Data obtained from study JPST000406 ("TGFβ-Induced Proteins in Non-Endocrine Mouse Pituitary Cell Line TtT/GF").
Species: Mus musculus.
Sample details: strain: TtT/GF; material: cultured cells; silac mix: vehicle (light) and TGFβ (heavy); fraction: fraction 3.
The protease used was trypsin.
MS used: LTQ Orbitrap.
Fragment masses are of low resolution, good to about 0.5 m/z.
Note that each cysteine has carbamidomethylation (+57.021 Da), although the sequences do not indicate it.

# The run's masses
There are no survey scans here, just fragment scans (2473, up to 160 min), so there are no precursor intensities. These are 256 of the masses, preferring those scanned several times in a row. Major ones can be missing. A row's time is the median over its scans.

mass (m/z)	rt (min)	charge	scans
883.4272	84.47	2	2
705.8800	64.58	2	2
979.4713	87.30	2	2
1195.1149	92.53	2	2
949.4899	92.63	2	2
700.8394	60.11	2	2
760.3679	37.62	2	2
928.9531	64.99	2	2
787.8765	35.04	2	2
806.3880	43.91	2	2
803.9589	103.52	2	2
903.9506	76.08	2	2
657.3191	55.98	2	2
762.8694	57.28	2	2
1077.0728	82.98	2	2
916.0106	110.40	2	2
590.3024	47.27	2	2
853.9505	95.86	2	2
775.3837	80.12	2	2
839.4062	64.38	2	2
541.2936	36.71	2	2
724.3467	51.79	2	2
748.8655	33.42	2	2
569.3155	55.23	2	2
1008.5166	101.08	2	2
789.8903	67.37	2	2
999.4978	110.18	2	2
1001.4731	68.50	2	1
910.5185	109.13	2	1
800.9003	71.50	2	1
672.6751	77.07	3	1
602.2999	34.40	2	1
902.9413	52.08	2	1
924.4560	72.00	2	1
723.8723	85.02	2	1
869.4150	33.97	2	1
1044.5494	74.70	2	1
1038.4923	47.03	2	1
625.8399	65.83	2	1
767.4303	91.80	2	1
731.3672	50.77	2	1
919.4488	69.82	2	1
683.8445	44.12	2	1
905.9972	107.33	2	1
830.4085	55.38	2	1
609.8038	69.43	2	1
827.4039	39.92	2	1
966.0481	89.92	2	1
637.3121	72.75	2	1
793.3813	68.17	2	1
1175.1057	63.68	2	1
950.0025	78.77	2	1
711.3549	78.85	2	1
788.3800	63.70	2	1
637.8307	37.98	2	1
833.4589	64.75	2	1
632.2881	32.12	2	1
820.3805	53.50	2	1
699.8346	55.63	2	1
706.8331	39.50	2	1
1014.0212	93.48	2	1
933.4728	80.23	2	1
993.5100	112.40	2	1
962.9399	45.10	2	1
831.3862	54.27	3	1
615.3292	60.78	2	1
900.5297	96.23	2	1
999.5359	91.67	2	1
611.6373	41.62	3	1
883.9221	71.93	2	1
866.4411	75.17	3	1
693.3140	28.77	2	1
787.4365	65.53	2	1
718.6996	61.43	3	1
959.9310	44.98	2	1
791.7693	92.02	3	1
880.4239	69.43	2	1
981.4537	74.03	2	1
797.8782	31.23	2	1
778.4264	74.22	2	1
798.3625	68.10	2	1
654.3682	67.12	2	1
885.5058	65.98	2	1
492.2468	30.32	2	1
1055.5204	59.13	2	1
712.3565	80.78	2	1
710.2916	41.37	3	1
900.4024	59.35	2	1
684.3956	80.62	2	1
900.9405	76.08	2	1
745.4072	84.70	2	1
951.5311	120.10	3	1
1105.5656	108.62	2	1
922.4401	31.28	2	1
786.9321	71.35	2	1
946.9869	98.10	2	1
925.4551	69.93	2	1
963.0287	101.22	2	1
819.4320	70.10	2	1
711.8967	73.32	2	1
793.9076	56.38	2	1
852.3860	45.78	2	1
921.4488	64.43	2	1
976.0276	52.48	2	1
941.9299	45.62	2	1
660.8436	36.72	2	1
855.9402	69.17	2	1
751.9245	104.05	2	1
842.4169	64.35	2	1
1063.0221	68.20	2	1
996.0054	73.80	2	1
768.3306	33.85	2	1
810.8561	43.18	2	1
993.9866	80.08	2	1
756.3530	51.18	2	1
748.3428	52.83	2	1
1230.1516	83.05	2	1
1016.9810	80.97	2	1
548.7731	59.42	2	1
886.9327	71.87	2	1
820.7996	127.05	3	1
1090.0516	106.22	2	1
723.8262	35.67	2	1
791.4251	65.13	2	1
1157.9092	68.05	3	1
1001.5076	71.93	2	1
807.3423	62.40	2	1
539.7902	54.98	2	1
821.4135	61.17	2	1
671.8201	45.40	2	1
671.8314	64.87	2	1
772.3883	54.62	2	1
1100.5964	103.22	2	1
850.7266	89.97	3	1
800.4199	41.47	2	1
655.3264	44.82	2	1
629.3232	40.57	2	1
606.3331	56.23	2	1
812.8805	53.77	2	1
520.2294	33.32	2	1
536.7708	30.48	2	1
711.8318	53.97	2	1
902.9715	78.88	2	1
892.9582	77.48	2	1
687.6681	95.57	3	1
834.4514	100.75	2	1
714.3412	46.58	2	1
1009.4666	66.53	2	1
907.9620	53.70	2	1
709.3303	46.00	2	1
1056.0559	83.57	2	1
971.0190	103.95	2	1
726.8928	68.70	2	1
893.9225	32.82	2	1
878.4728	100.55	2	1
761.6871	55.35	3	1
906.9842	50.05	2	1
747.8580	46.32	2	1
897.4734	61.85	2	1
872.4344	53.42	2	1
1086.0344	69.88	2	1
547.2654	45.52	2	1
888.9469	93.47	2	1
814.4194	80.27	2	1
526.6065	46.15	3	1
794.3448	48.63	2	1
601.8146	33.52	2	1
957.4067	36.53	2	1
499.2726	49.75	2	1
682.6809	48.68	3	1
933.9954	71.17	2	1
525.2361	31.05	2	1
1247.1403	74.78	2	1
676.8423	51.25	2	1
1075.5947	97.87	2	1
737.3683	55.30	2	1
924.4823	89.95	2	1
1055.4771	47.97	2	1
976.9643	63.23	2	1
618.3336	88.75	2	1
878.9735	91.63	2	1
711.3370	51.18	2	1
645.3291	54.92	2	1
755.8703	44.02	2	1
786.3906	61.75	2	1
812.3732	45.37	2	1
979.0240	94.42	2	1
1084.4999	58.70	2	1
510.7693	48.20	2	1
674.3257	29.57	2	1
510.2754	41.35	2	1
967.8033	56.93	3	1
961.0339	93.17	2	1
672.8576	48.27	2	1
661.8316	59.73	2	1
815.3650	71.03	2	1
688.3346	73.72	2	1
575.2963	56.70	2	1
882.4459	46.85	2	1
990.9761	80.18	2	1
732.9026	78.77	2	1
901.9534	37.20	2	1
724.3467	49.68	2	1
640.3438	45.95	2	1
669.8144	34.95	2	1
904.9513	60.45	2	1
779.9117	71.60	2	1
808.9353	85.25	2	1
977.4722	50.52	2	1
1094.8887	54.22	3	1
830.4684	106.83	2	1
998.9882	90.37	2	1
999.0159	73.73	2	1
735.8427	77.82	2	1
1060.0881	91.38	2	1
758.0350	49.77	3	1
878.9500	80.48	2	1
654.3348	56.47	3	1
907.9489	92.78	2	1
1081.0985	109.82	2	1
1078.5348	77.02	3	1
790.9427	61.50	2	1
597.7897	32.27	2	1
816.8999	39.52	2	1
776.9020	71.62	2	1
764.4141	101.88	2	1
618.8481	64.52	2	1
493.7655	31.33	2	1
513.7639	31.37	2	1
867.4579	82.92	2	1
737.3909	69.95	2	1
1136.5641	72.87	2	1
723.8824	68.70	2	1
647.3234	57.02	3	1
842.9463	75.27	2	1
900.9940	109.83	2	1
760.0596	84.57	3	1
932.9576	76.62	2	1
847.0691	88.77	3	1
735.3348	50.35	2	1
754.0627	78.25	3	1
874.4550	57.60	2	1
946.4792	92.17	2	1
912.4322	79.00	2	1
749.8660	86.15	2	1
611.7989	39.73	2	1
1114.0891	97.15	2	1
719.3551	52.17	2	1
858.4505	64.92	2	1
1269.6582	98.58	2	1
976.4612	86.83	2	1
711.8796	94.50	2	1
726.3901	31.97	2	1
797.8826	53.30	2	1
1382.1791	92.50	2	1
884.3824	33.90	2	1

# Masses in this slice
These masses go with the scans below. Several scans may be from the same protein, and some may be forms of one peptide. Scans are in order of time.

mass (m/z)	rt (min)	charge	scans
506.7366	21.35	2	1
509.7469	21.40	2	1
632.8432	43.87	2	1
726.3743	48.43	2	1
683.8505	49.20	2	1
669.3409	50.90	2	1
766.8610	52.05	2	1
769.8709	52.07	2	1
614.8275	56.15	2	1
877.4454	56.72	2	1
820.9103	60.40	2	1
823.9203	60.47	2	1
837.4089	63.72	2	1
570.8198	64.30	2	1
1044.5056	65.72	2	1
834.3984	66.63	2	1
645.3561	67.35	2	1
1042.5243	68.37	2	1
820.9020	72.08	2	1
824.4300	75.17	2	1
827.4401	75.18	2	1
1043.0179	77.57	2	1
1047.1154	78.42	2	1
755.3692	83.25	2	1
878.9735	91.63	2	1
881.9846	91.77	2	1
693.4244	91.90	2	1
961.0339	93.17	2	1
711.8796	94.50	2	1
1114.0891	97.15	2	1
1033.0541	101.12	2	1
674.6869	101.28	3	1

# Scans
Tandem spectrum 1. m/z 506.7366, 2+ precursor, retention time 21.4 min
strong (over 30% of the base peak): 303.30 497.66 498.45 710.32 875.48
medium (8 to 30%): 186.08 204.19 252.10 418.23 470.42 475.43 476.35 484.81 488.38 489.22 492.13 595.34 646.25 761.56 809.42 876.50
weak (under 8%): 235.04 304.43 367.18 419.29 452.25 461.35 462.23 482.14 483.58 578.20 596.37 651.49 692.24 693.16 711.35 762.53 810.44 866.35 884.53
Likeliest peptide: HNDLDDVGK (confidence 0.99)
Source protein: Alanine--tRNA ligase, cytoplasmic (Aars1, Q8BGQ7)
Identified fragments:
m/z 497.66: p-H2O(2+)
m/z 710.32: b6
m/z 303.30: y3
m/z 875.48: y8
m/z 761.56: y7
m/z 809.42: b7
m/z 418.23: y4
m/z 252.10: b2
m/z 595.34: b5
m/z 646.25: y6
m/z 876.50: y8 iso1
m/z 204.19: y2
m/z 692.24: b6-H2O
m/z 711.35: b6 iso1
m/z 578.20: b5-NH3
m/z 235.04: b2-NH3
m/z 762.53: y7 iso1
m/z 367.18: b3
m/z 452.25: a4
m/z 596.37: b5 iso1
m/z 810.44: b7 iso1
m/z 866.35: b8

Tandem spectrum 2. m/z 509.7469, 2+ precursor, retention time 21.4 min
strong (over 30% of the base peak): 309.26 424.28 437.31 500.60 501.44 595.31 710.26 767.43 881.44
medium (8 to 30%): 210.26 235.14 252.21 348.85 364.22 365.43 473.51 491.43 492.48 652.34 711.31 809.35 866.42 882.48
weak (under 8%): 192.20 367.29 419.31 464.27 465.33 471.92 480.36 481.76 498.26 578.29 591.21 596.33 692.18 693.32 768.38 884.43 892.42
Compared with scan 1, the neutral mass is about 6.02 Da heavier. Shared peaks include scan 1's b2, b3, b5, b6, b7 and b8. Shifted by that mass: that scan's y2 to 210.26, y3 to 309.26, y4 to 424.28, y6 to 652.34, y7 to 767.43.
Likeliest peptide: HNDLDDVGK(+6.02) (confidence 0.99)
Source protein: Alanine--tRNA ligase, cytoplasmic (Aars1, Q8BGQ7)
Identified fragments:
m/z 710.26: b6
m/z 309.26: y3
m/z 500.60: p-H2O(2+)
m/z 881.44: y8
m/z 424.28: y4
m/z 595.31: b5
m/z 767.43: y7
m/z 809.35: b7
m/z 252.21: b2
m/z 711.31: b6 iso1
m/z 652.34: y6
m/z 210.26: y2
m/z 882.48: y8 iso1
m/z 866.42: b8
m/z 235.14: b2-NH3
m/z 480.36: b4
m/z 367.29: b3
m/z 768.38: y7 iso1
m/z 192.20: y2-H2O
m/z 692.18: b6-H2O
m/z 596.33: b5 iso1
m/z 578.29: b5-NH3

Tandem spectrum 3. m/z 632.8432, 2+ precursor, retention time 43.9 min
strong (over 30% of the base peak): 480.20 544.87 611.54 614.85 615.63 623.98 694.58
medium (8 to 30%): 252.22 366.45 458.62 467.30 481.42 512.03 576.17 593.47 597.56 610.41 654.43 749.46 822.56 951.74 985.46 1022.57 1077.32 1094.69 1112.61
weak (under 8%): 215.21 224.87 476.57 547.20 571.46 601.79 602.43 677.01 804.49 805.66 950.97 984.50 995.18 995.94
Likeliest peptide: ELAEQTLNNVK(+6.02) (confidence 0.99)
Source protein: ATP-dependent RNA helicase DDX1 (Ddx1, Q91VR5)
Identified fragments:
m/z 623.98: p-H2O(2+)
m/z 480.20: y4
m/z 694.58: y6
m/z 593.47: y5
m/z 822.56: y7
m/z 366.45: y3
m/z 1022.57: y9
m/z 252.22: y2
m/z 1094.69: b10-H2O
m/z 654.43: b6-H2O
m/z 951.74: y8
m/z 467.30: y8-H2O(2+)
m/z 1112.61: b10
m/z 512.03: y9(2+)
m/z 476.57: y8(2+)
m/z 215.21: a2
m/z 571.46: b5
m/z 805.66: y7-NH3
m/z 804.49: y7-H2O

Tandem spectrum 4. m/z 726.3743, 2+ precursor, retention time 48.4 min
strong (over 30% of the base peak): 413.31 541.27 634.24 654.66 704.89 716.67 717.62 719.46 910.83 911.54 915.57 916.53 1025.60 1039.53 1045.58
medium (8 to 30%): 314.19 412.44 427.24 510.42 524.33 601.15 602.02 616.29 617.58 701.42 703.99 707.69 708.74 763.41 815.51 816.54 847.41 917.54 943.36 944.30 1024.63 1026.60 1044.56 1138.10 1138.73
Likeliest peptide: AIEINPDSAQPYK(+6.02) (confidence 0.99)
Source protein: Hsc70-interacting protein (St13, Q99L47)
Identified fragments:
m/z 911.54: y8
m/z 1025.60: y9
m/z 1039.53: b10
m/z 541.27: y4 or b5
m/z 413.31: y3
m/z 634.24: y11(2+)
m/z 1026.60: y9 iso1
m/z 1138.73: y10
m/z 524.33: b5-NH3 or y4-NH3
m/z 314.19: b3
m/z 427.24: b4

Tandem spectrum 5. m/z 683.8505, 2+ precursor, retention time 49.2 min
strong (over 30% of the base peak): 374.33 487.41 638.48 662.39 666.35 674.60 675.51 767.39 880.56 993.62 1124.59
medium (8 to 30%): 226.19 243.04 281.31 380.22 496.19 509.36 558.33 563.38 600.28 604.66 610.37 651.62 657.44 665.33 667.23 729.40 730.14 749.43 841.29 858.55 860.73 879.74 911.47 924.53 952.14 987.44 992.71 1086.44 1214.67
Likeliest peptide: NQMLIEEEVQK(+6.02) (confidence 0.99)
Source protein: Ubiquitin carboxyl-terminal hydrolase isozyme L5 (Uchl5, Q9WUP7)
Identified fragments:
m/z 1124.59: y9
m/z 880.56: y7
m/z 767.39: y6
m/z 993.62: y8
m/z 674.60: p-H2O(2+)
m/z 374.33: b3
m/z 638.48: y5
m/z 487.41: b4
m/z 600.28: b5
m/z 987.44: b8
m/z 243.04: b2
m/z 509.36: y4
m/z 729.40: b6
m/z 858.55: b7
m/z 1086.44: b9
m/z 1214.67: b10
m/z 226.19: b2-NH3
m/z 380.22: y3
m/z 281.31: y2
m/z 841.29: b7-NH3
m/z 749.43: y6-H2O

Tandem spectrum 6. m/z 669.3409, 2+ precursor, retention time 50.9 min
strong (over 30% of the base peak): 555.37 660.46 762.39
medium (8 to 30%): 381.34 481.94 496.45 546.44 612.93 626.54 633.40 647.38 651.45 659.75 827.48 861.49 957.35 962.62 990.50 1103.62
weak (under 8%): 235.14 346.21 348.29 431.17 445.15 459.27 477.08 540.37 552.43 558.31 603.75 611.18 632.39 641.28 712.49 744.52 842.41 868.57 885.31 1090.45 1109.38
Likeliest peptide: LDFTVEHDSLR(+6.02) (confidence 0.99)
Source protein: BOS complex subunit NOMO1 (Nomo1, Q6GQT9)
Identified fragments:
m/z 555.37: y9(2+)
m/z 762.39: y6
m/z 660.46: p-H2O(2+)
m/z 633.40: y5
m/z 861.49: y7
m/z 546.44: y9-H2O(2+)
m/z 381.34: y3
m/z 962.62: y8
m/z 612.93: y10(2+)
m/z 496.45: y4
m/z 957.35: b8
m/z 481.94: y8(2+)
m/z 842.41: b7
m/z 558.31: b5-H2O
m/z 348.29: a3
m/z 744.52: y6-H2O
m/z 459.27: b4-H2O

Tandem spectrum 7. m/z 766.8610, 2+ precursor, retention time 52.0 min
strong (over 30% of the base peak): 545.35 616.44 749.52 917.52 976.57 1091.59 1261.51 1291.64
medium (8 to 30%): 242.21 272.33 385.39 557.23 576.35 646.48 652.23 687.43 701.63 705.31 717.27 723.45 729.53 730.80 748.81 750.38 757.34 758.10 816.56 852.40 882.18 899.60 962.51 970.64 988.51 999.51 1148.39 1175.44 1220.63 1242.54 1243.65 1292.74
Likeliest peptide: LQAEDCSIACLPR (confidence 0.99)
Source protein: Receptor-type tyrosine-protein phosphatase kappa (Ptprk, P35822)
Identified fragments:
m/z 616.44: y5
m/z 1291.64: y11
m/z 1091.59: y9
m/z 545.35: y4
m/z 976.57: y8
m/z 1261.51: b11
m/z 917.52: b8
m/z 272.33: y2
m/z 758.10: p-H2O(2+)
m/z 385.39: y3
m/z 1220.63: y10
m/z 816.56: y7
m/z 988.51: b9
m/z 729.53: y6
m/z 717.27: b6
m/z 646.48: y11(2+)
m/z 242.21: b2
m/z 1292.74: y11 iso1
m/z 557.23: b5

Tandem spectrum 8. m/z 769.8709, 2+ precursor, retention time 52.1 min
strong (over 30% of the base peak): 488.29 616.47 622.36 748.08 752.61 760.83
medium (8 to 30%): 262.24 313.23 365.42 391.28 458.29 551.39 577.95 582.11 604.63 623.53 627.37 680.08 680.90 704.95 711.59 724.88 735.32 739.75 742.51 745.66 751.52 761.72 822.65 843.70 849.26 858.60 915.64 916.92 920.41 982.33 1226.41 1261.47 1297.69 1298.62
Against scan 7, this peptide measures about 6.02 Da heavier. The peaks in common include that scan's b11. Moved by the same mass: scan 7's y3 to 391.28, y4 to 551.39, y5 to 622.36, y6 to 735.32, y7 to 822.65.
Likeliest peptide: LQAEDCSIACLPR(+6.02) (confidence 0.99)
Source protein: Receptor-type tyrosine-protein phosphatase kappa (Ptprk, P35822)
Identified fragments:
m/z 760.83: p-H2O(2+)
m/z 622.36: y5
m/z 1261.47: b11
m/z 982.33: y8
m/z 551.39: y4
m/z 1226.41: y10
m/z 1297.69: y11
m/z 391.28: y3
m/z 1298.62: y11 iso1
m/z 822.65: y7
m/z 623.53: y5 iso1
m/z 735.32: y6
m/z 313.23: b3

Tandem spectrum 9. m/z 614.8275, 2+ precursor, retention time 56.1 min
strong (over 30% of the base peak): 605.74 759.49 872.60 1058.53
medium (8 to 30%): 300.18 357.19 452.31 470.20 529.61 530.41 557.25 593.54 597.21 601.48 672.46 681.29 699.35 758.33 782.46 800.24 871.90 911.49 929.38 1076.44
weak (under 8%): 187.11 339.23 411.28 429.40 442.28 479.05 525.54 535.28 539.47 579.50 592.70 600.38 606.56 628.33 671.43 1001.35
Likeliest peptide: GLGEISAATEFK(+6.02) (confidence 0.99)
Source protein: Isoform 2 of Neural cell adhesion molecule 1 (Ncam1, P13595-2) (or a close relative)
Identified fragments:
m/z 759.49: y7
m/z 605.74: p-H2O(2+)
m/z 872.60: y8
m/z 1058.53: y10
m/z 672.46: y6
m/z 530.41: y4
m/z 601.48: y5
m/z 470.20: b5
m/z 452.31: b5-H2O
m/z 300.18: y2
m/z 699.35: b8
m/z 357.19: b4
m/z 800.24: b9
m/z 557.25: b6
m/z 911.49: b10-H2O
m/z 1076.44: b11
m/z 929.38: b10
m/z 681.29: b8-H2O
m/z 782.46: b9-H2O
m/z 442.28: a5
m/z 429.40: y3
m/z 1001.35: y9
m/z 628.33: b7
m/z 339.23: b4-H2O
m/z 600.38: a7
m/z 671.43: a8
m/z 411.28: y3-H2O
m/z 539.47: b6-H2O

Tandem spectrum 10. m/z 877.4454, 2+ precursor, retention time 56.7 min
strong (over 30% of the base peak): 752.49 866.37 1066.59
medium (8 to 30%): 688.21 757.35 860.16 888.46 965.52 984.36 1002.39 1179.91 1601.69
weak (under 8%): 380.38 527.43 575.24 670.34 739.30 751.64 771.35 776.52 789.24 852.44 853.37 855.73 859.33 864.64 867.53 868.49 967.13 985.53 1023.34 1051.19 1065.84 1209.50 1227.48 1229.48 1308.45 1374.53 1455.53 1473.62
Likeliest peptide: AMDQEITVNPQFVQK(+6.02) (confidence 0.99)
Source protein: COP9 signalosome complex subunit 3 (Cops3, O88543)
Identified fragments:
m/z 866.37: y7
m/z 752.49: y6
m/z 1066.59: y9
m/z 1002.39: b9
m/z 965.52: y8
m/z 688.21: b6
m/z 888.46: b8
m/z 984.36: b9-H2O
m/z 1601.69: b14
m/z 1473.62: b13
m/z 985.53: b9-H2O iso1
m/z 789.24: b7
m/z 1374.53: b12
m/z 868.49: p-H2O(2+)
m/z 575.24: b5
m/z 771.35: b7-H2O
m/z 1455.53: b13-H2O
m/z 380.38: y3
m/z 867.53: y7 iso1
m/z 670.34: b6-H2O
m/z 1209.50: b11-H2O
m/z 527.43: y4
m/z 776.52: y13(2+)
m/z 1227.48: b11

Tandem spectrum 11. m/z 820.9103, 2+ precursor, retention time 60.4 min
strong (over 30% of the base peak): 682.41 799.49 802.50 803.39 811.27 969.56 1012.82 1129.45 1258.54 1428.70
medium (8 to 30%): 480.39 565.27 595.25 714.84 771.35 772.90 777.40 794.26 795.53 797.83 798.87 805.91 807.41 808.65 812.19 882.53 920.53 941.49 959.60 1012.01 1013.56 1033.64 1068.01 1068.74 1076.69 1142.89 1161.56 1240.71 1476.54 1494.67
Likeliest peptide: VIGIECSSISDYAVK (confidence 0.99)
Source protein: Protein arginine N-methyltransferase 1 (Prmt1, Q9JIF0)
Identified fragments:
m/z 1258.54: y11
m/z 682.41: y6
m/z 1129.45: y10
m/z 969.56: y9
m/z 1428.70: y13
m/z 1494.67: b14
m/z 565.27: y10(2+)
m/z 714.84: y13(2+)
m/z 882.53: y8
m/z 959.60: b9
m/z 795.53: y7
m/z 595.25: y5
m/z 771.35: y14(2+)
m/z 480.39: y4
m/z 941.49: b9-H2O
m/z 777.40: y7-H2O
m/z 1161.56: b11

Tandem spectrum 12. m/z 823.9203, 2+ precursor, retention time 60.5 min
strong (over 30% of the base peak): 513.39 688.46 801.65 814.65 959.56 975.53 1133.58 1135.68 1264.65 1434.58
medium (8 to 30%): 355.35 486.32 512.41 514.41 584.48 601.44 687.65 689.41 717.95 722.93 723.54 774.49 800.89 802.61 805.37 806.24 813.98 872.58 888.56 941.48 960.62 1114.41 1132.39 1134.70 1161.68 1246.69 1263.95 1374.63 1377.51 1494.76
Relative to scan 11, this peptide measures about 6.02 Da heavier. Shared peaks include scan 11's b9, b11 and b14. Shifted by that mass: that scan's y4 to 486.32, y5 to 601.44, y6 to 688.46, y7 to 801.65, y8 to 888.56.
Likeliest peptide: VIGIECSSISDYAVK(+6.02) (confidence 0.99)
Source protein: Protein arginine N-methyltransferase 1 (Prmt1, Q9JIF0)
Identified fragments:
m/z 1264.65: y11
m/z 801.65: y7
m/z 1135.68: y10
m/z 688.46: y6
m/z 975.53: y9
m/z 1434.58: y13
m/z 814.65: p-H2O(2+)
m/z 959.56: b9
m/z 888.56: y8
m/z 802.61: y7 iso1
m/z 1494.76: b14
m/z 717.95: y13(2+)
m/z 941.48: b9-H2O
m/z 960.62: b9 iso1
m/z 1161.68: b11
m/z 486.32: y4
m/z 512.41: b5
m/z 601.44: y5
m/z 355.35: a4
m/z 774.49: y14(2+)
m/z 1246.69: y11-H2O

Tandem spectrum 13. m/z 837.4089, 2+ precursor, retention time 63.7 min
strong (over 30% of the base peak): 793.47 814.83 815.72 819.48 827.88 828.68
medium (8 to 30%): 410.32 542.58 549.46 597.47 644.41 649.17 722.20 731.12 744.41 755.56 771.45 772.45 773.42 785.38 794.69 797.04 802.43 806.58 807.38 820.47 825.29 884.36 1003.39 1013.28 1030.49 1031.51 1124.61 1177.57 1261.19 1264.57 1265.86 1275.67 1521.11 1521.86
Likeliest peptide: NVQAEEMVEFSSGLK(+6.02) (confidence 0.99)
Source protein: ATP synthase F(1) complex subunit alpha, mitochondrial (Atp5f1a, Q03265)
Identified fragments:
m/z 1264.57: b11
m/z 1521.86: b14
m/z 1030.49: b9
m/z 644.41: y6
m/z 771.45: y14-H2O(2+)
m/z 773.42: y7
m/z 884.36: b8-NH3
m/z 731.12: y13(2+)
m/z 1031.51: b9 iso1
m/z 410.32: y4
m/z 802.43: b7
m/z 785.38: b7-NH3
m/z 1177.57: b10

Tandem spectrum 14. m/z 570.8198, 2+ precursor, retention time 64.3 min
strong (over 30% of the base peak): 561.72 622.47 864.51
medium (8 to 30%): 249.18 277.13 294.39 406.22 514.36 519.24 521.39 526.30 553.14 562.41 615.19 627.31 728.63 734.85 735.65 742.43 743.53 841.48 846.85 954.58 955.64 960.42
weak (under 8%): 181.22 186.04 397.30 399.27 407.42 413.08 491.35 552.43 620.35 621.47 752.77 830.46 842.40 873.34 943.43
Likeliest peptide: FEELTNLIR(+6.02) (confidence 0.99)
Source protein: Eukaryotic translation initiation factor 3 subunit C (Eif3c, Q8R1B4)
Identified fragments:
m/z 864.51: y7
m/z 561.72: p-H2O(2+)
m/z 622.47: y5
m/z 277.13: b2
m/z 735.65: y6
m/z 521.39: y4
m/z 249.18: a2
m/z 960.42: b8
m/z 406.22: b3
m/z 519.24: b4
m/z 294.39: y2
m/z 830.46: b7-NH3
m/z 943.43: b8-NH3
m/z 181.22: y1
m/z 620.35: b5
m/z 491.35: a4

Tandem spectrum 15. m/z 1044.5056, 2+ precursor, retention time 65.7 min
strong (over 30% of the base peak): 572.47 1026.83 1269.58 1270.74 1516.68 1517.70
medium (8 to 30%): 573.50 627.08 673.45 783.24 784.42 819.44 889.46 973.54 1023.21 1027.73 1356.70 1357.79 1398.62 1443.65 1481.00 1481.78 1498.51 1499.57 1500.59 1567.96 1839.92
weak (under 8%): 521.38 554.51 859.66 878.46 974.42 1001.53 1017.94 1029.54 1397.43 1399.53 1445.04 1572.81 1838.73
Likeliest peptide: EWSLESSPAQNWTPPQPK(+6.02) (confidence 0.99)
Source protein: ADP-ribosylation factor GTPase-activating protein 1 (Arfgap1, Q9EPJ9)
Identified fragments:
m/z 572.47: y5
m/z 1269.58: y11
m/z 1270.74: y11 iso1
m/z 1517.70: b13 iso1
m/z 1516.68: b13
m/z 673.45: y6
m/z 1443.65: y13
m/z 1356.70: y12
m/z 973.54: y8
m/z 1398.62: b12-NH3
m/z 573.50: y5 iso1
m/z 1357.79: y12 iso1
m/z 819.44: b7
m/z 859.66: y7
m/z 974.42: y8 iso1
m/z 1838.73: b16
m/z 1572.81: y14
m/z 1399.53: b12-NH3 iso1

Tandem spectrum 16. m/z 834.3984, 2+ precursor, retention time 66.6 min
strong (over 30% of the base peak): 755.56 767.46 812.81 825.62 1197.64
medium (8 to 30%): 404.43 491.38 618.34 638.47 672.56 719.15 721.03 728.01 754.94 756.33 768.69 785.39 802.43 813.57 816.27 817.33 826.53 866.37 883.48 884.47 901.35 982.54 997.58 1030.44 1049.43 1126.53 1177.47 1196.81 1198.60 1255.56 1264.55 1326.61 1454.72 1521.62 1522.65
Relative to scan 13, the neutral mass is about 6.02 Da lighter. The peaks in common include that scan's b7, b9, b10, b11 and b14. Moved by the same mass, divided by the ion's charge: that scan's y4 to 404.43, y6 to 638.47, y7 to 767.46, y13(2+) to 728.01.
Likeliest peptide: NVQAEEMVEFSSGLK (confidence 0.99)
Source protein: ATP synthase F(1) complex subunit alpha, mitochondrial (Atp5f1a, Q03265)
Identified fragments:
m/z 825.62: p-H2O(2+)
m/z 767.46: y7
m/z 638.47: y6
m/z 728.01: y13(2+)
m/z 884.47: b8-NH3
m/z 1521.62: b14
m/z 866.37: y8
m/z 883.48: b8-H2O
m/z 1326.61: y12
m/z 1030.44: b9
m/z 1522.65: b14 iso1
m/z 1177.47: b10
m/z 1126.53: y10
m/z 491.38: y5
m/z 1255.56: y11
m/z 997.58: y9
m/z 1264.55: b11
m/z 901.35: b8
m/z 802.43: b7
m/z 404.43: y4
m/z 1454.72: y13
m/z 785.39: b7-NH3

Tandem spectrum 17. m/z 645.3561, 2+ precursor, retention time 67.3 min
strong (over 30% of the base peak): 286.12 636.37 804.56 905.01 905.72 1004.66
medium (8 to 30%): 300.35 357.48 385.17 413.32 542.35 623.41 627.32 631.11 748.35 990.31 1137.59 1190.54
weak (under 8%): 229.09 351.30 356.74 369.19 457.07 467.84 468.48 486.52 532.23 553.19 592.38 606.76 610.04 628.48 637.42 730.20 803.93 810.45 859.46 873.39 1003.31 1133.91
Likeliest peptide: VGEVTYVELFK(+6.02) (confidence 0.99)
Source protein: Myelin expression factor 2 (Myef2, Q8C854)
Identified fragments:
m/z 905.72: y7
m/z 636.37: p-H2O(2+)
m/z 804.56: y6
m/z 1004.66: y8
m/z 286.12: b3
m/z 542.35: y4
m/z 385.17: b4
m/z 413.32: y3
m/z 990.31: b9
m/z 300.35: y2
m/z 1190.54: y10
m/z 1137.59: b10
m/z 623.41: y5-H2O
m/z 748.35: b7
m/z 730.20: b7-H2O
m/z 859.46: b8-H2O
m/z 486.52: b5

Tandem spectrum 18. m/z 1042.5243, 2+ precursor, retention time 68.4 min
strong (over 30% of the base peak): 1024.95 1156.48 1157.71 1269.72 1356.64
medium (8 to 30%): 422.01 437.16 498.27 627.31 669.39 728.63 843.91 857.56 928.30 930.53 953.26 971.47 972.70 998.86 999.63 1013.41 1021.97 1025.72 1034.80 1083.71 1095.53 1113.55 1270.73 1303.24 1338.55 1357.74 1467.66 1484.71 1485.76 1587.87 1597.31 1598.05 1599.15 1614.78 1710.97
Likeliest peptide: YPLLLQSIGQNTEESTER(+6.02) (confidence 0.90)
Source protein: Rho guanine nucleotide exchange factor 1 (Arhgef1, Q61210)
Identified fragments:
m/z 1156.48: y10
m/z 1269.72: y11
m/z 1356.64: y12
m/z 1357.74: y12 iso1
m/z 627.31: y5
m/z 971.47: y8
m/z 1484.71: y13
m/z 728.63: b6
m/z 857.56: y7
m/z 498.27: y4
m/z 1113.55: b10
m/z 1485.76: y13 iso1
m/z 1710.97: y15
m/z 1270.73: y11 iso1
m/z 1467.66: y13-NH3
m/z 1095.53: b10-H2O
m/z 1338.55: y12-H2O

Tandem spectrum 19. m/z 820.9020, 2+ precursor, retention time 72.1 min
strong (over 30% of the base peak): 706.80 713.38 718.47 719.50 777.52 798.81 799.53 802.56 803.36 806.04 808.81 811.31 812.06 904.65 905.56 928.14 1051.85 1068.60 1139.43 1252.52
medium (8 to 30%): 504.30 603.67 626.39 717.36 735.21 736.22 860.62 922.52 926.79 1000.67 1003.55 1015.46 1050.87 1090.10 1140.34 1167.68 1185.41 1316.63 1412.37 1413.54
Likeliest peptide: ASEWVQQVSGLMDGK(+6.02) (confidence 0.99)
Source protein: Alanine--tRNA ligase, cytoplasmic (Aars1, Q8BGQ7)
Identified fragments:
m/z 713.38: y7
m/z 812.06: p-H2O(2+)
m/z 1068.60: y10
m/z 626.39: y6
m/z 1185.41: b11
m/z 1167.68: y11
m/z 922.52: y9-H2O
m/z 1316.63: b12
m/z 1015.46: b9

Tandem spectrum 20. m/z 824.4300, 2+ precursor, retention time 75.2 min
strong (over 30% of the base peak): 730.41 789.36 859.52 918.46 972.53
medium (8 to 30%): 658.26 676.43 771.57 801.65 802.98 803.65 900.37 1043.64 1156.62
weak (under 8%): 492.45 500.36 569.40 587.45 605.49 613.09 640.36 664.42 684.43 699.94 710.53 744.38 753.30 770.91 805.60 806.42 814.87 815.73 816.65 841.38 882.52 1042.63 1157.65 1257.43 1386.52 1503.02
Likeliest peptide: ASSFVLALEPELESR (confidence 0.99)
Source protein: Dolichyl-diphosphooligosaccharide--protein glycosyltransferase subunit 1 (Rpn1, Q91YQ5)
Identified fragments:
m/z 730.41: y6
m/z 859.52: y7
m/z 918.46: b9
m/z 972.53: y8
m/z 789.36: b8 or y14(2+)
m/z 1043.64: y9
m/z 900.37: b9-H2O
m/z 1156.62: y10
m/z 771.57: b8-H2O
m/z 676.43: b7
m/z 658.26: b7-H2O
m/z 587.45: b6-H2O
m/z 841.38: y7-H2O
m/z 1157.65: y10 iso1
m/z 605.49: b6
m/z 492.45: b5

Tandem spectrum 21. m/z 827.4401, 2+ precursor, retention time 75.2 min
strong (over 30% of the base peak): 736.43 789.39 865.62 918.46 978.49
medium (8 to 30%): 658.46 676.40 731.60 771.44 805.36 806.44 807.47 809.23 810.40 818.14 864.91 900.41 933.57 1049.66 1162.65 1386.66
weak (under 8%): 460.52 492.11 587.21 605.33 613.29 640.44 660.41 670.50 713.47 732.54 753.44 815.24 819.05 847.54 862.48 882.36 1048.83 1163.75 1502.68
Against scan 20, this peptide measures about 6.02 Da heavier. Shared peaks include scan 20's b5, b6, b7 and b9. Shifted by that mass: that scan's y6 to 736.43, y7 to 865.62, y8 to 978.49, y9 to 1049.66, y10 to 1162.65.
Likeliest peptide: ASSFVLALEPELESR(+6.02) (confidence 0.90)
Source protein: Dolichyl-diphosphooligosaccharide--protein glycosyltransferase subunit 1 (Rpn1, Q91YQ5)
Identified fragments:
m/z 736.43: y6
m/z 865.62: y7
m/z 978.49: y8
m/z 918.46: b9
m/z 789.39: b8
m/z 1049.66: y9
m/z 900.41: b9-H2O
m/z 771.44: b8-H2O
m/z 1162.65: y10
m/z 676.40: b7
m/z 658.46: b7-H2O
m/z 1386.66: b13
m/z 1163.75: y10 iso1
m/z 587.21: b6-H2O
m/z 847.54: y7-H2O
m/z 605.33: b6
m/z 492.11: b5

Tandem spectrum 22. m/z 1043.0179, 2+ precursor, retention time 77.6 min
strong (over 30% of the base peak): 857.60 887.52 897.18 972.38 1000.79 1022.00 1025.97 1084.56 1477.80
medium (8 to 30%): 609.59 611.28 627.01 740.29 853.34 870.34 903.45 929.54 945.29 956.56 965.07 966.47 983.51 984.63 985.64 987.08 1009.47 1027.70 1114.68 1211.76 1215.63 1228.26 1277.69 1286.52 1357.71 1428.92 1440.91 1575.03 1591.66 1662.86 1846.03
Likeliest peptide: NINADEAAAMGAVYQAAALSK(+6.02) (confidence 0.99)
Source protein: Hypoxia up-regulated protein 1 (Hyou1, Q9JKR6)
Identified fragments:
m/z 857.60: y8
m/z 1084.56: y11
m/z 1357.71: y14
m/z 1286.52: y13
m/z 1215.63: y12
m/z 929.54: y19(2+)
m/z 1846.03: b19
m/z 1027.70: y10
m/z 870.34: b9
m/z 1009.47: y10-H2O
m/z 956.56: y9
m/z 853.34: b9-NH3
m/z 1428.92: y15
m/z 983.51: b10-H2O

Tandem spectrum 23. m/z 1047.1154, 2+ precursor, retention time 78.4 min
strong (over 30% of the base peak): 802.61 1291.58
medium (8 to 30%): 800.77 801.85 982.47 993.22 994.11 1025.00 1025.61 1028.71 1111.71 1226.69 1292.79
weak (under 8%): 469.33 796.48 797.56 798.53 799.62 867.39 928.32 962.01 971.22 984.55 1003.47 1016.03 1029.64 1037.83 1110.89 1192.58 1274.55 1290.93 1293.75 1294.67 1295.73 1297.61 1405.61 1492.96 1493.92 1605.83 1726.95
Likeliest peptide: LVNQEVLADPLVPPQLTIK(+6.02) (confidence 0.90)
Source protein: NADH-ubiquinone oxidoreductase 75 kDa subunit, mitochondrial (Ndufs1, Q91VD9)
Identified fragments:
m/z 1291.58: b12
m/z 802.61: y7
m/z 982.47: b9
m/z 1111.71: y10
m/z 1226.69: y11
m/z 867.39: b8
m/z 1274.55: b12-NH3
m/z 1492.96: y14-NH3
m/z 796.48: b7
m/z 1493.92: y14-NH3 iso1
m/z 1192.58: b11
m/z 1297.61: y12
m/z 1726.95: b16

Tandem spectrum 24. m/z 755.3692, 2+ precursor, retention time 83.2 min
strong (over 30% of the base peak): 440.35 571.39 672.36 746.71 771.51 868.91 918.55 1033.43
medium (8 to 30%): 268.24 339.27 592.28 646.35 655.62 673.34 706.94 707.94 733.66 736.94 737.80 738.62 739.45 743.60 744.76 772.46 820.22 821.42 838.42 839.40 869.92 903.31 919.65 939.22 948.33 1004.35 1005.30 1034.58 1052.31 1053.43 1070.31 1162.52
Likeliest peptide: LSFEDFVTMTASR(+6.02) (confidence 0.99)
Source protein: Peflin (Pef1, Q8BFY6)
Identified fragments:
m/z 672.36: y6
m/z 746.71: p-H2O(2+)
m/z 771.51: y7
m/z 440.35: y4
m/z 571.39: y5
m/z 1033.43: y9
m/z 918.55: y8
m/z 655.62: y11(2+)
m/z 838.42: b7
m/z 673.34: y6 iso1
m/z 339.27: y3
m/z 772.46: y7 iso1
m/z 739.45: b6
m/z 1162.52: y10
m/z 839.40: b7 iso1
m/z 1034.58: y9 iso1
m/z 919.65: y8 iso1
m/z 592.28: b5
m/z 268.24: y2

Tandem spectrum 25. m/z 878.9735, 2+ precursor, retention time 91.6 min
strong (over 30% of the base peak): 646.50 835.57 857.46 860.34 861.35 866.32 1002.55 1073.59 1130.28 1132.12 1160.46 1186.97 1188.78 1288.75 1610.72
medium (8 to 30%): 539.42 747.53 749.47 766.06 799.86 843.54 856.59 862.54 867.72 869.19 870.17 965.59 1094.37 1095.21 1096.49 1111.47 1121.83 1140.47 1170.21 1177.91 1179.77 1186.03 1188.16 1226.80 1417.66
Likeliest peptide: LLLEQSANEIWEAIK (confidence 0.99)
Source protein: Ubiquitin-like modifier-activating enzyme ATG7 (Atg7, Q9D906)
Identified fragments:
m/z 1160.46: y10
m/z 1610.72: b14
m/z 1288.75: y11
m/z 1002.55: y8
m/z 646.50: y5
m/z 1073.59: y9
m/z 870.17: p-H2O(2+)
m/z 1111.47: b10
m/z 1417.66: y12
m/z 766.06: y13(2+)

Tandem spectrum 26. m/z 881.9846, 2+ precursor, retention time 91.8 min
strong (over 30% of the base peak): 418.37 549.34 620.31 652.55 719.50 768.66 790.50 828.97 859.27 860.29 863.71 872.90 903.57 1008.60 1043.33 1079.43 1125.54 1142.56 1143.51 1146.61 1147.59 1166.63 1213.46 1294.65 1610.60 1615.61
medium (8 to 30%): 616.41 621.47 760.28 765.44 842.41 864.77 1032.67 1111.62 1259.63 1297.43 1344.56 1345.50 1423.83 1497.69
Relative to scan 25, the neutral mass is about 6.02 Da heavier. The peaks in common include that scan's b10 and b14. Moved by the same mass: that scan's y5 to 652.55, y8 to 1008.60, y9 to 1079.43, y10 to 1166.63, y11 to 1294.65.
Likeliest peptide: LLLEQSANEIWEAIK(+6.02) (confidence 0.99)
Source protein: Ubiquitin-like modifier-activating enzyme ATG7 (Atg7, Q9D906)
Identified fragments:
m/z 1166.63: y10
m/z 652.55: y5
m/z 1610.60: b14
m/z 1008.60: y8
m/z 872.90: p-H2O(2+)
m/z 1079.43: y9
m/z 1294.65: y11
m/z 1297.43: b11
m/z 1423.83: y12
m/z 1497.69: b13
m/z 765.44: y6
m/z 1111.62: b10

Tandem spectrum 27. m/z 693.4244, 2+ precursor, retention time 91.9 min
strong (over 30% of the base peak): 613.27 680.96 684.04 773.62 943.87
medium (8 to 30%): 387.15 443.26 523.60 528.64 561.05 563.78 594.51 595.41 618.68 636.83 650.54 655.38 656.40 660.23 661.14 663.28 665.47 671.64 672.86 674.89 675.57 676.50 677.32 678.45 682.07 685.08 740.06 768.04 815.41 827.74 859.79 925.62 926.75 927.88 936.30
Likeliest peptide: AEELGLPILGVLR(+6.02) (confidence 0.99)
Source protein: 3-ketoacyl-CoA thiolase A, peroxisomal (Acaa1a, Q921H8) (or a close relative)
Identified fragments:
m/z 773.62: y7
m/z 684.04: p-H2O(2+)
m/z 943.87: y9
m/z 613.27: b6
m/z 676.50: y6
m/z 443.26: b4
m/z 677.32: y6 iso1

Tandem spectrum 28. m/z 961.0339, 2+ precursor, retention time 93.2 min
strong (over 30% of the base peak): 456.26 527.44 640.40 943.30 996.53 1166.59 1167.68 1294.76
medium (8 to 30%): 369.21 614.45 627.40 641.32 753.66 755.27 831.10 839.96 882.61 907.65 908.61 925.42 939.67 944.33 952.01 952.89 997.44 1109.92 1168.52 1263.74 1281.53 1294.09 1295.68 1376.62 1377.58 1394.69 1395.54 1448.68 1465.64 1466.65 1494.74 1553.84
Likeliest peptide: LELASLQGLNEILASSTR(+6.02) (confidence 0.99)
Source protein: DnaJ homolog subfamily C member 2 (Dnajc2, P54103)
Identified fragments:
m/z 1166.59: y11
m/z 640.40: y6
m/z 527.44: y5
m/z 1294.76: y12
m/z 456.26: y4
m/z 996.53: y9
m/z 1167.68: y11 iso1
m/z 753.66: y7
m/z 1465.64: b14
m/z 1281.53: b12
m/z 908.61: b9-NH3
m/z 1295.68: y12 iso1
m/z 882.61: y8
m/z 369.21: y3
m/z 1394.69: b13
m/z 1494.74: y14
m/z 1376.62: b13-H2O
m/z 907.65: b9-H2O
m/z 925.42: b9
m/z 755.27: b7
m/z 1466.65: b14 iso1
m/z 1395.54: b13 iso1
m/z 831.10: y16-H2O(2+)
m/z 1263.74: b12-H2O
m/z 997.44: y9 iso1
m/z 952.89: p-NH3(2+)
m/z 839.96: y16(2+)
m/z 1448.68: b14-NH3
m/z 641.32: y6 iso1
m/z 952.01: p-H2O(2+)
m/z 1377.58: b13-H2O iso1
m/z 627.40: b6

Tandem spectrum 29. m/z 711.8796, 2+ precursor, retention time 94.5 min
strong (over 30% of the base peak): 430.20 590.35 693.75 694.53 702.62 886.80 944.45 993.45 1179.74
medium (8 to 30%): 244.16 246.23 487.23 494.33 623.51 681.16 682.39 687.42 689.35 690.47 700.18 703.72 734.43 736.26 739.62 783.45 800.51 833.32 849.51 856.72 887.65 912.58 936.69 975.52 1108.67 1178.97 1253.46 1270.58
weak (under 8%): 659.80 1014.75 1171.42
Likeliest peptide: NEWGSLLEELVK(+6.02) (confidence 0.99)
Source protein: ATP-dependent 6-phosphofructokinase, liver type (Pfkl, P12382)
Identified fragments:
m/z 993.45: y9
m/z 1179.74: y10
m/z 702.62: p-H2O(2+)
m/z 430.20: b3
m/z 590.35: y10(2+)
m/z 623.51: y5
m/z 736.26: y6
m/z 936.69: y8
m/z 1270.58: b11
m/z 494.33: y4
m/z 849.51: y7
m/z 244.16: b2
m/z 783.45: b7-NH3
m/z 487.23: b4
m/z 912.58: b8-NH3
m/z 975.52: y9-H2O
m/z 800.51: b7
m/z 687.42: b6
m/z 1171.42: b10

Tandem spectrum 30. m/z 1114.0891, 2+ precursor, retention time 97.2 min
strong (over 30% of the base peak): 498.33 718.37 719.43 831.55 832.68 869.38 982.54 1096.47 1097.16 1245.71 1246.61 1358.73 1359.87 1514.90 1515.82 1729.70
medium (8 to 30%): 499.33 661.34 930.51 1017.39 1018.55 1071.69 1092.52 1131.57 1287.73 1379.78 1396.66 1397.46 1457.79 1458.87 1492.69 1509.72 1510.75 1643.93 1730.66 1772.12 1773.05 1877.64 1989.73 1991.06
Likeliest peptide: LGDAVEQGVINNSVLGYFIGR(+6.02) (confidence 0.99)
Source protein: Glycine--tRNA ligase (Gars1, Q9CZD3)
Identified fragments:
m/z 718.37: y6
m/z 1358.73: y12
m/z 1245.71: y11
m/z 831.55: y7
m/z 498.33: y4
m/z 1359.87: y12 iso1
m/z 1246.61: y11 iso1
m/z 1514.90: y14
m/z 719.43: y6 iso1
m/z 1096.47: b11
m/z 1729.70: b17
m/z 1515.82: y14 iso1
m/z 832.68: y7 iso1
m/z 869.38: b9
m/z 982.54: b10
m/z 1131.57: y10
m/z 1017.39: y9
m/z 1509.72: b15
m/z 1730.66: b17 iso1
m/z 1379.78: b14-NH3
m/z 1510.75: b15 iso1
m/z 1396.66: b14
m/z 661.34: y5
m/z 1492.69: b15-NH3
m/z 1018.55: y9 iso1
m/z 1458.87: y13 iso1
m/z 1457.79: y13
m/z 499.33: y4 iso1
m/z 930.51: y8

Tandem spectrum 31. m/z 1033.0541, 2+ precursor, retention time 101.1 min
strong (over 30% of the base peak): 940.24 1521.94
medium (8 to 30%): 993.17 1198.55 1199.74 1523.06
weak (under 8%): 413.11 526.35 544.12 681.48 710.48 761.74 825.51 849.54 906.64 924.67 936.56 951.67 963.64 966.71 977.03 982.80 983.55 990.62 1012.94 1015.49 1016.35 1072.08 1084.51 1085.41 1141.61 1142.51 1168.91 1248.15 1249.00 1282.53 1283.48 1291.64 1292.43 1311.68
Likeliest peptide: SVPFLPLLGGCVDDTILSR(+6.02) (confidence 0.99)
Source protein: Large ribosomal subunit protein uL10m (Mrpl10, Q3TBW2)
Identified fragments:
m/z 940.24: y17(2+)
m/z 1521.94: y14
m/z 1198.55: y11
m/z 1523.06: y14 iso1
m/z 1199.74: y11 iso1
m/z 849.54: b8-H2O
m/z 1311.68: y12
m/z 413.11: b4-H2O
m/z 526.35: b5-H2O
m/z 825.51: y7
m/z 1084.51: y9
m/z 963.64: b10-H2O
m/z 710.48: y6
m/z 1085.41: y9 iso1

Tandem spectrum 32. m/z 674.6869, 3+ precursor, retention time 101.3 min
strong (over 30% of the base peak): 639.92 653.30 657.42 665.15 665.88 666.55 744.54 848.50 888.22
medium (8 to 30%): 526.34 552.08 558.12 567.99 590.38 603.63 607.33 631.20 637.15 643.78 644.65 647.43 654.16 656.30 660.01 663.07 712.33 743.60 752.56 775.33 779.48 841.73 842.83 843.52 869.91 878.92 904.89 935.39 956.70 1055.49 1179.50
Likeliest peptide: APEVSQYIYQVYDSILK(+6.02) (confidence 0.90)
Source protein: AP-2 complex subunit beta (Ap2b1, Q9DBG3)
Identified fragments:
m/z 639.92: b11(2+)
m/z 744.54: y6
m/z 888.22: b8
m/z 935.39: b16(2+)
m/z 590.38: b10(2+)
m/z 843.52: y7
m/z 567.99: y9(2+)
m/z 1179.50: b10
m/z 869.91: b15-H2O(2+)
m/z 526.34: b9(2+)
m/z 878.92: b15(2+)
m/z 712.33: b12-H2O(2+)
m/z 775.33: b7

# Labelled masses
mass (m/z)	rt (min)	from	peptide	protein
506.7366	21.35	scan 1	HNDLDDVGK	Aars1
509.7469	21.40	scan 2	HNDLDDVGK(+6.02)	Aars1
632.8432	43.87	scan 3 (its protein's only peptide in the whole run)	ELAEQTLNNVK(+6.02)	Ddx1 (rests on one peptide)
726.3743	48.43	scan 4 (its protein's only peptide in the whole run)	AIEINPDSAQPYK(+6.02)	St13 (rests on one peptide)
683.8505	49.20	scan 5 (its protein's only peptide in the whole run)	NQMLIEEEVQK(+6.02)	Uchl5 (rests on one peptide)
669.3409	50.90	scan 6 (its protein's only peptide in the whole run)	LDFTVEHDSLR(+6.02)	Nomo1 (rests on one peptide)
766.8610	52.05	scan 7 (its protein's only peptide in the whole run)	LQAEDCSIACLPR	Ptprk (rests on one peptide)
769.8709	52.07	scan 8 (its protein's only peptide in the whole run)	LQAEDCSIACLPR(+6.02)	Ptprk (rests on one peptide)
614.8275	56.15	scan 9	GLGEISAATEFK(+6.02)	Ncam1 (or a close relative)
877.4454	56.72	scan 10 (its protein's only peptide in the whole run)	AMDQEITVNPQFVQK(+6.02)	Cops3 (rests on one peptide)
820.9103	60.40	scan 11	VIGIECSSISDYAVK	Prmt1
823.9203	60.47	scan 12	VIGIECSSISDYAVK(+6.02)	Prmt1
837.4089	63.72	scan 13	NVQAEEMVEFSSGLK(+6.02)	Atp5f1a
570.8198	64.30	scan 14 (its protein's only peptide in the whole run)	FEELTNLIR(+6.02)	Eif3c (rests on one peptide)
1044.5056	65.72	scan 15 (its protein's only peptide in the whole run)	EWSLESSPAQNWTPPQPK(+6.02)	Arfgap1 (rests on one peptide)
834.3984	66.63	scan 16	NVQAEEMVEFSSGLK	Atp5f1a
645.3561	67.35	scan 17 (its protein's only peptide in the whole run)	VGEVTYVELFK(+6.02)	Myef2 (rests on one peptide)
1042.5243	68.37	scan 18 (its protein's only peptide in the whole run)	YPLLLQSIGQNTEESTER(+6.02)	Arhgef1 (rests on one peptide)
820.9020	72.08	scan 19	ASEWVQQVSGLMDGK(+6.02)	Aars1
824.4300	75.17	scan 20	ASSFVLALEPELESR	Rpn1
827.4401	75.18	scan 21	ASSFVLALEPELESR(+6.02)	Rpn1
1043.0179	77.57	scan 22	NINADEAAAMGAVYQAAALSK(+6.02)	Hyou1
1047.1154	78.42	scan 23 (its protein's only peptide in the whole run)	LVNQEVLADPLVPPQLTIK(+6.02)	Ndufs1 (rests on one peptide)
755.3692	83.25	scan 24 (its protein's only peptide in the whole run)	LSFEDFVTMTASR(+6.02)	Pef1 (rests on one peptide)
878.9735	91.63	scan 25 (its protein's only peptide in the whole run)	LLLEQSANEIWEAIK	Atg7 (rests on one peptide)
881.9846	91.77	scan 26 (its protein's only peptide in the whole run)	LLLEQSANEIWEAIK(+6.02)	Atg7 (rests on one peptide)
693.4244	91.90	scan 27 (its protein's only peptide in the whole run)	AEELGLPILGVLR(+6.02)	Acaa1a (or a close relative) (rests on one peptide)
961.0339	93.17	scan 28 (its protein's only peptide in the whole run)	LELASLQGLNEILASSTR(+6.02)	Dnajc2 (rests on one peptide)
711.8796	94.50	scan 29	NEWGSLLEELVK(+6.02)	Pfkl
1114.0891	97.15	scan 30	LGDAVEQGVINNSVLGYFIGR(+6.02)	Gars1
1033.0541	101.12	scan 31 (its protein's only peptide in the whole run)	SVPFLPLLGGCVDDTILSR(+6.02)	Mrpl10 (rests on one peptide)
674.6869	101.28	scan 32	APEVSQYIYQVYDSILK(+6.02)	Ap2b1

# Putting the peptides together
- Scans 1, 2 and 19: 2 peptides of Alanine--tRNA ligase, cytoplasmic (Aars1, Q8BGQ7). These scans cover residues 82-90 and 916-930 of its 968 residues.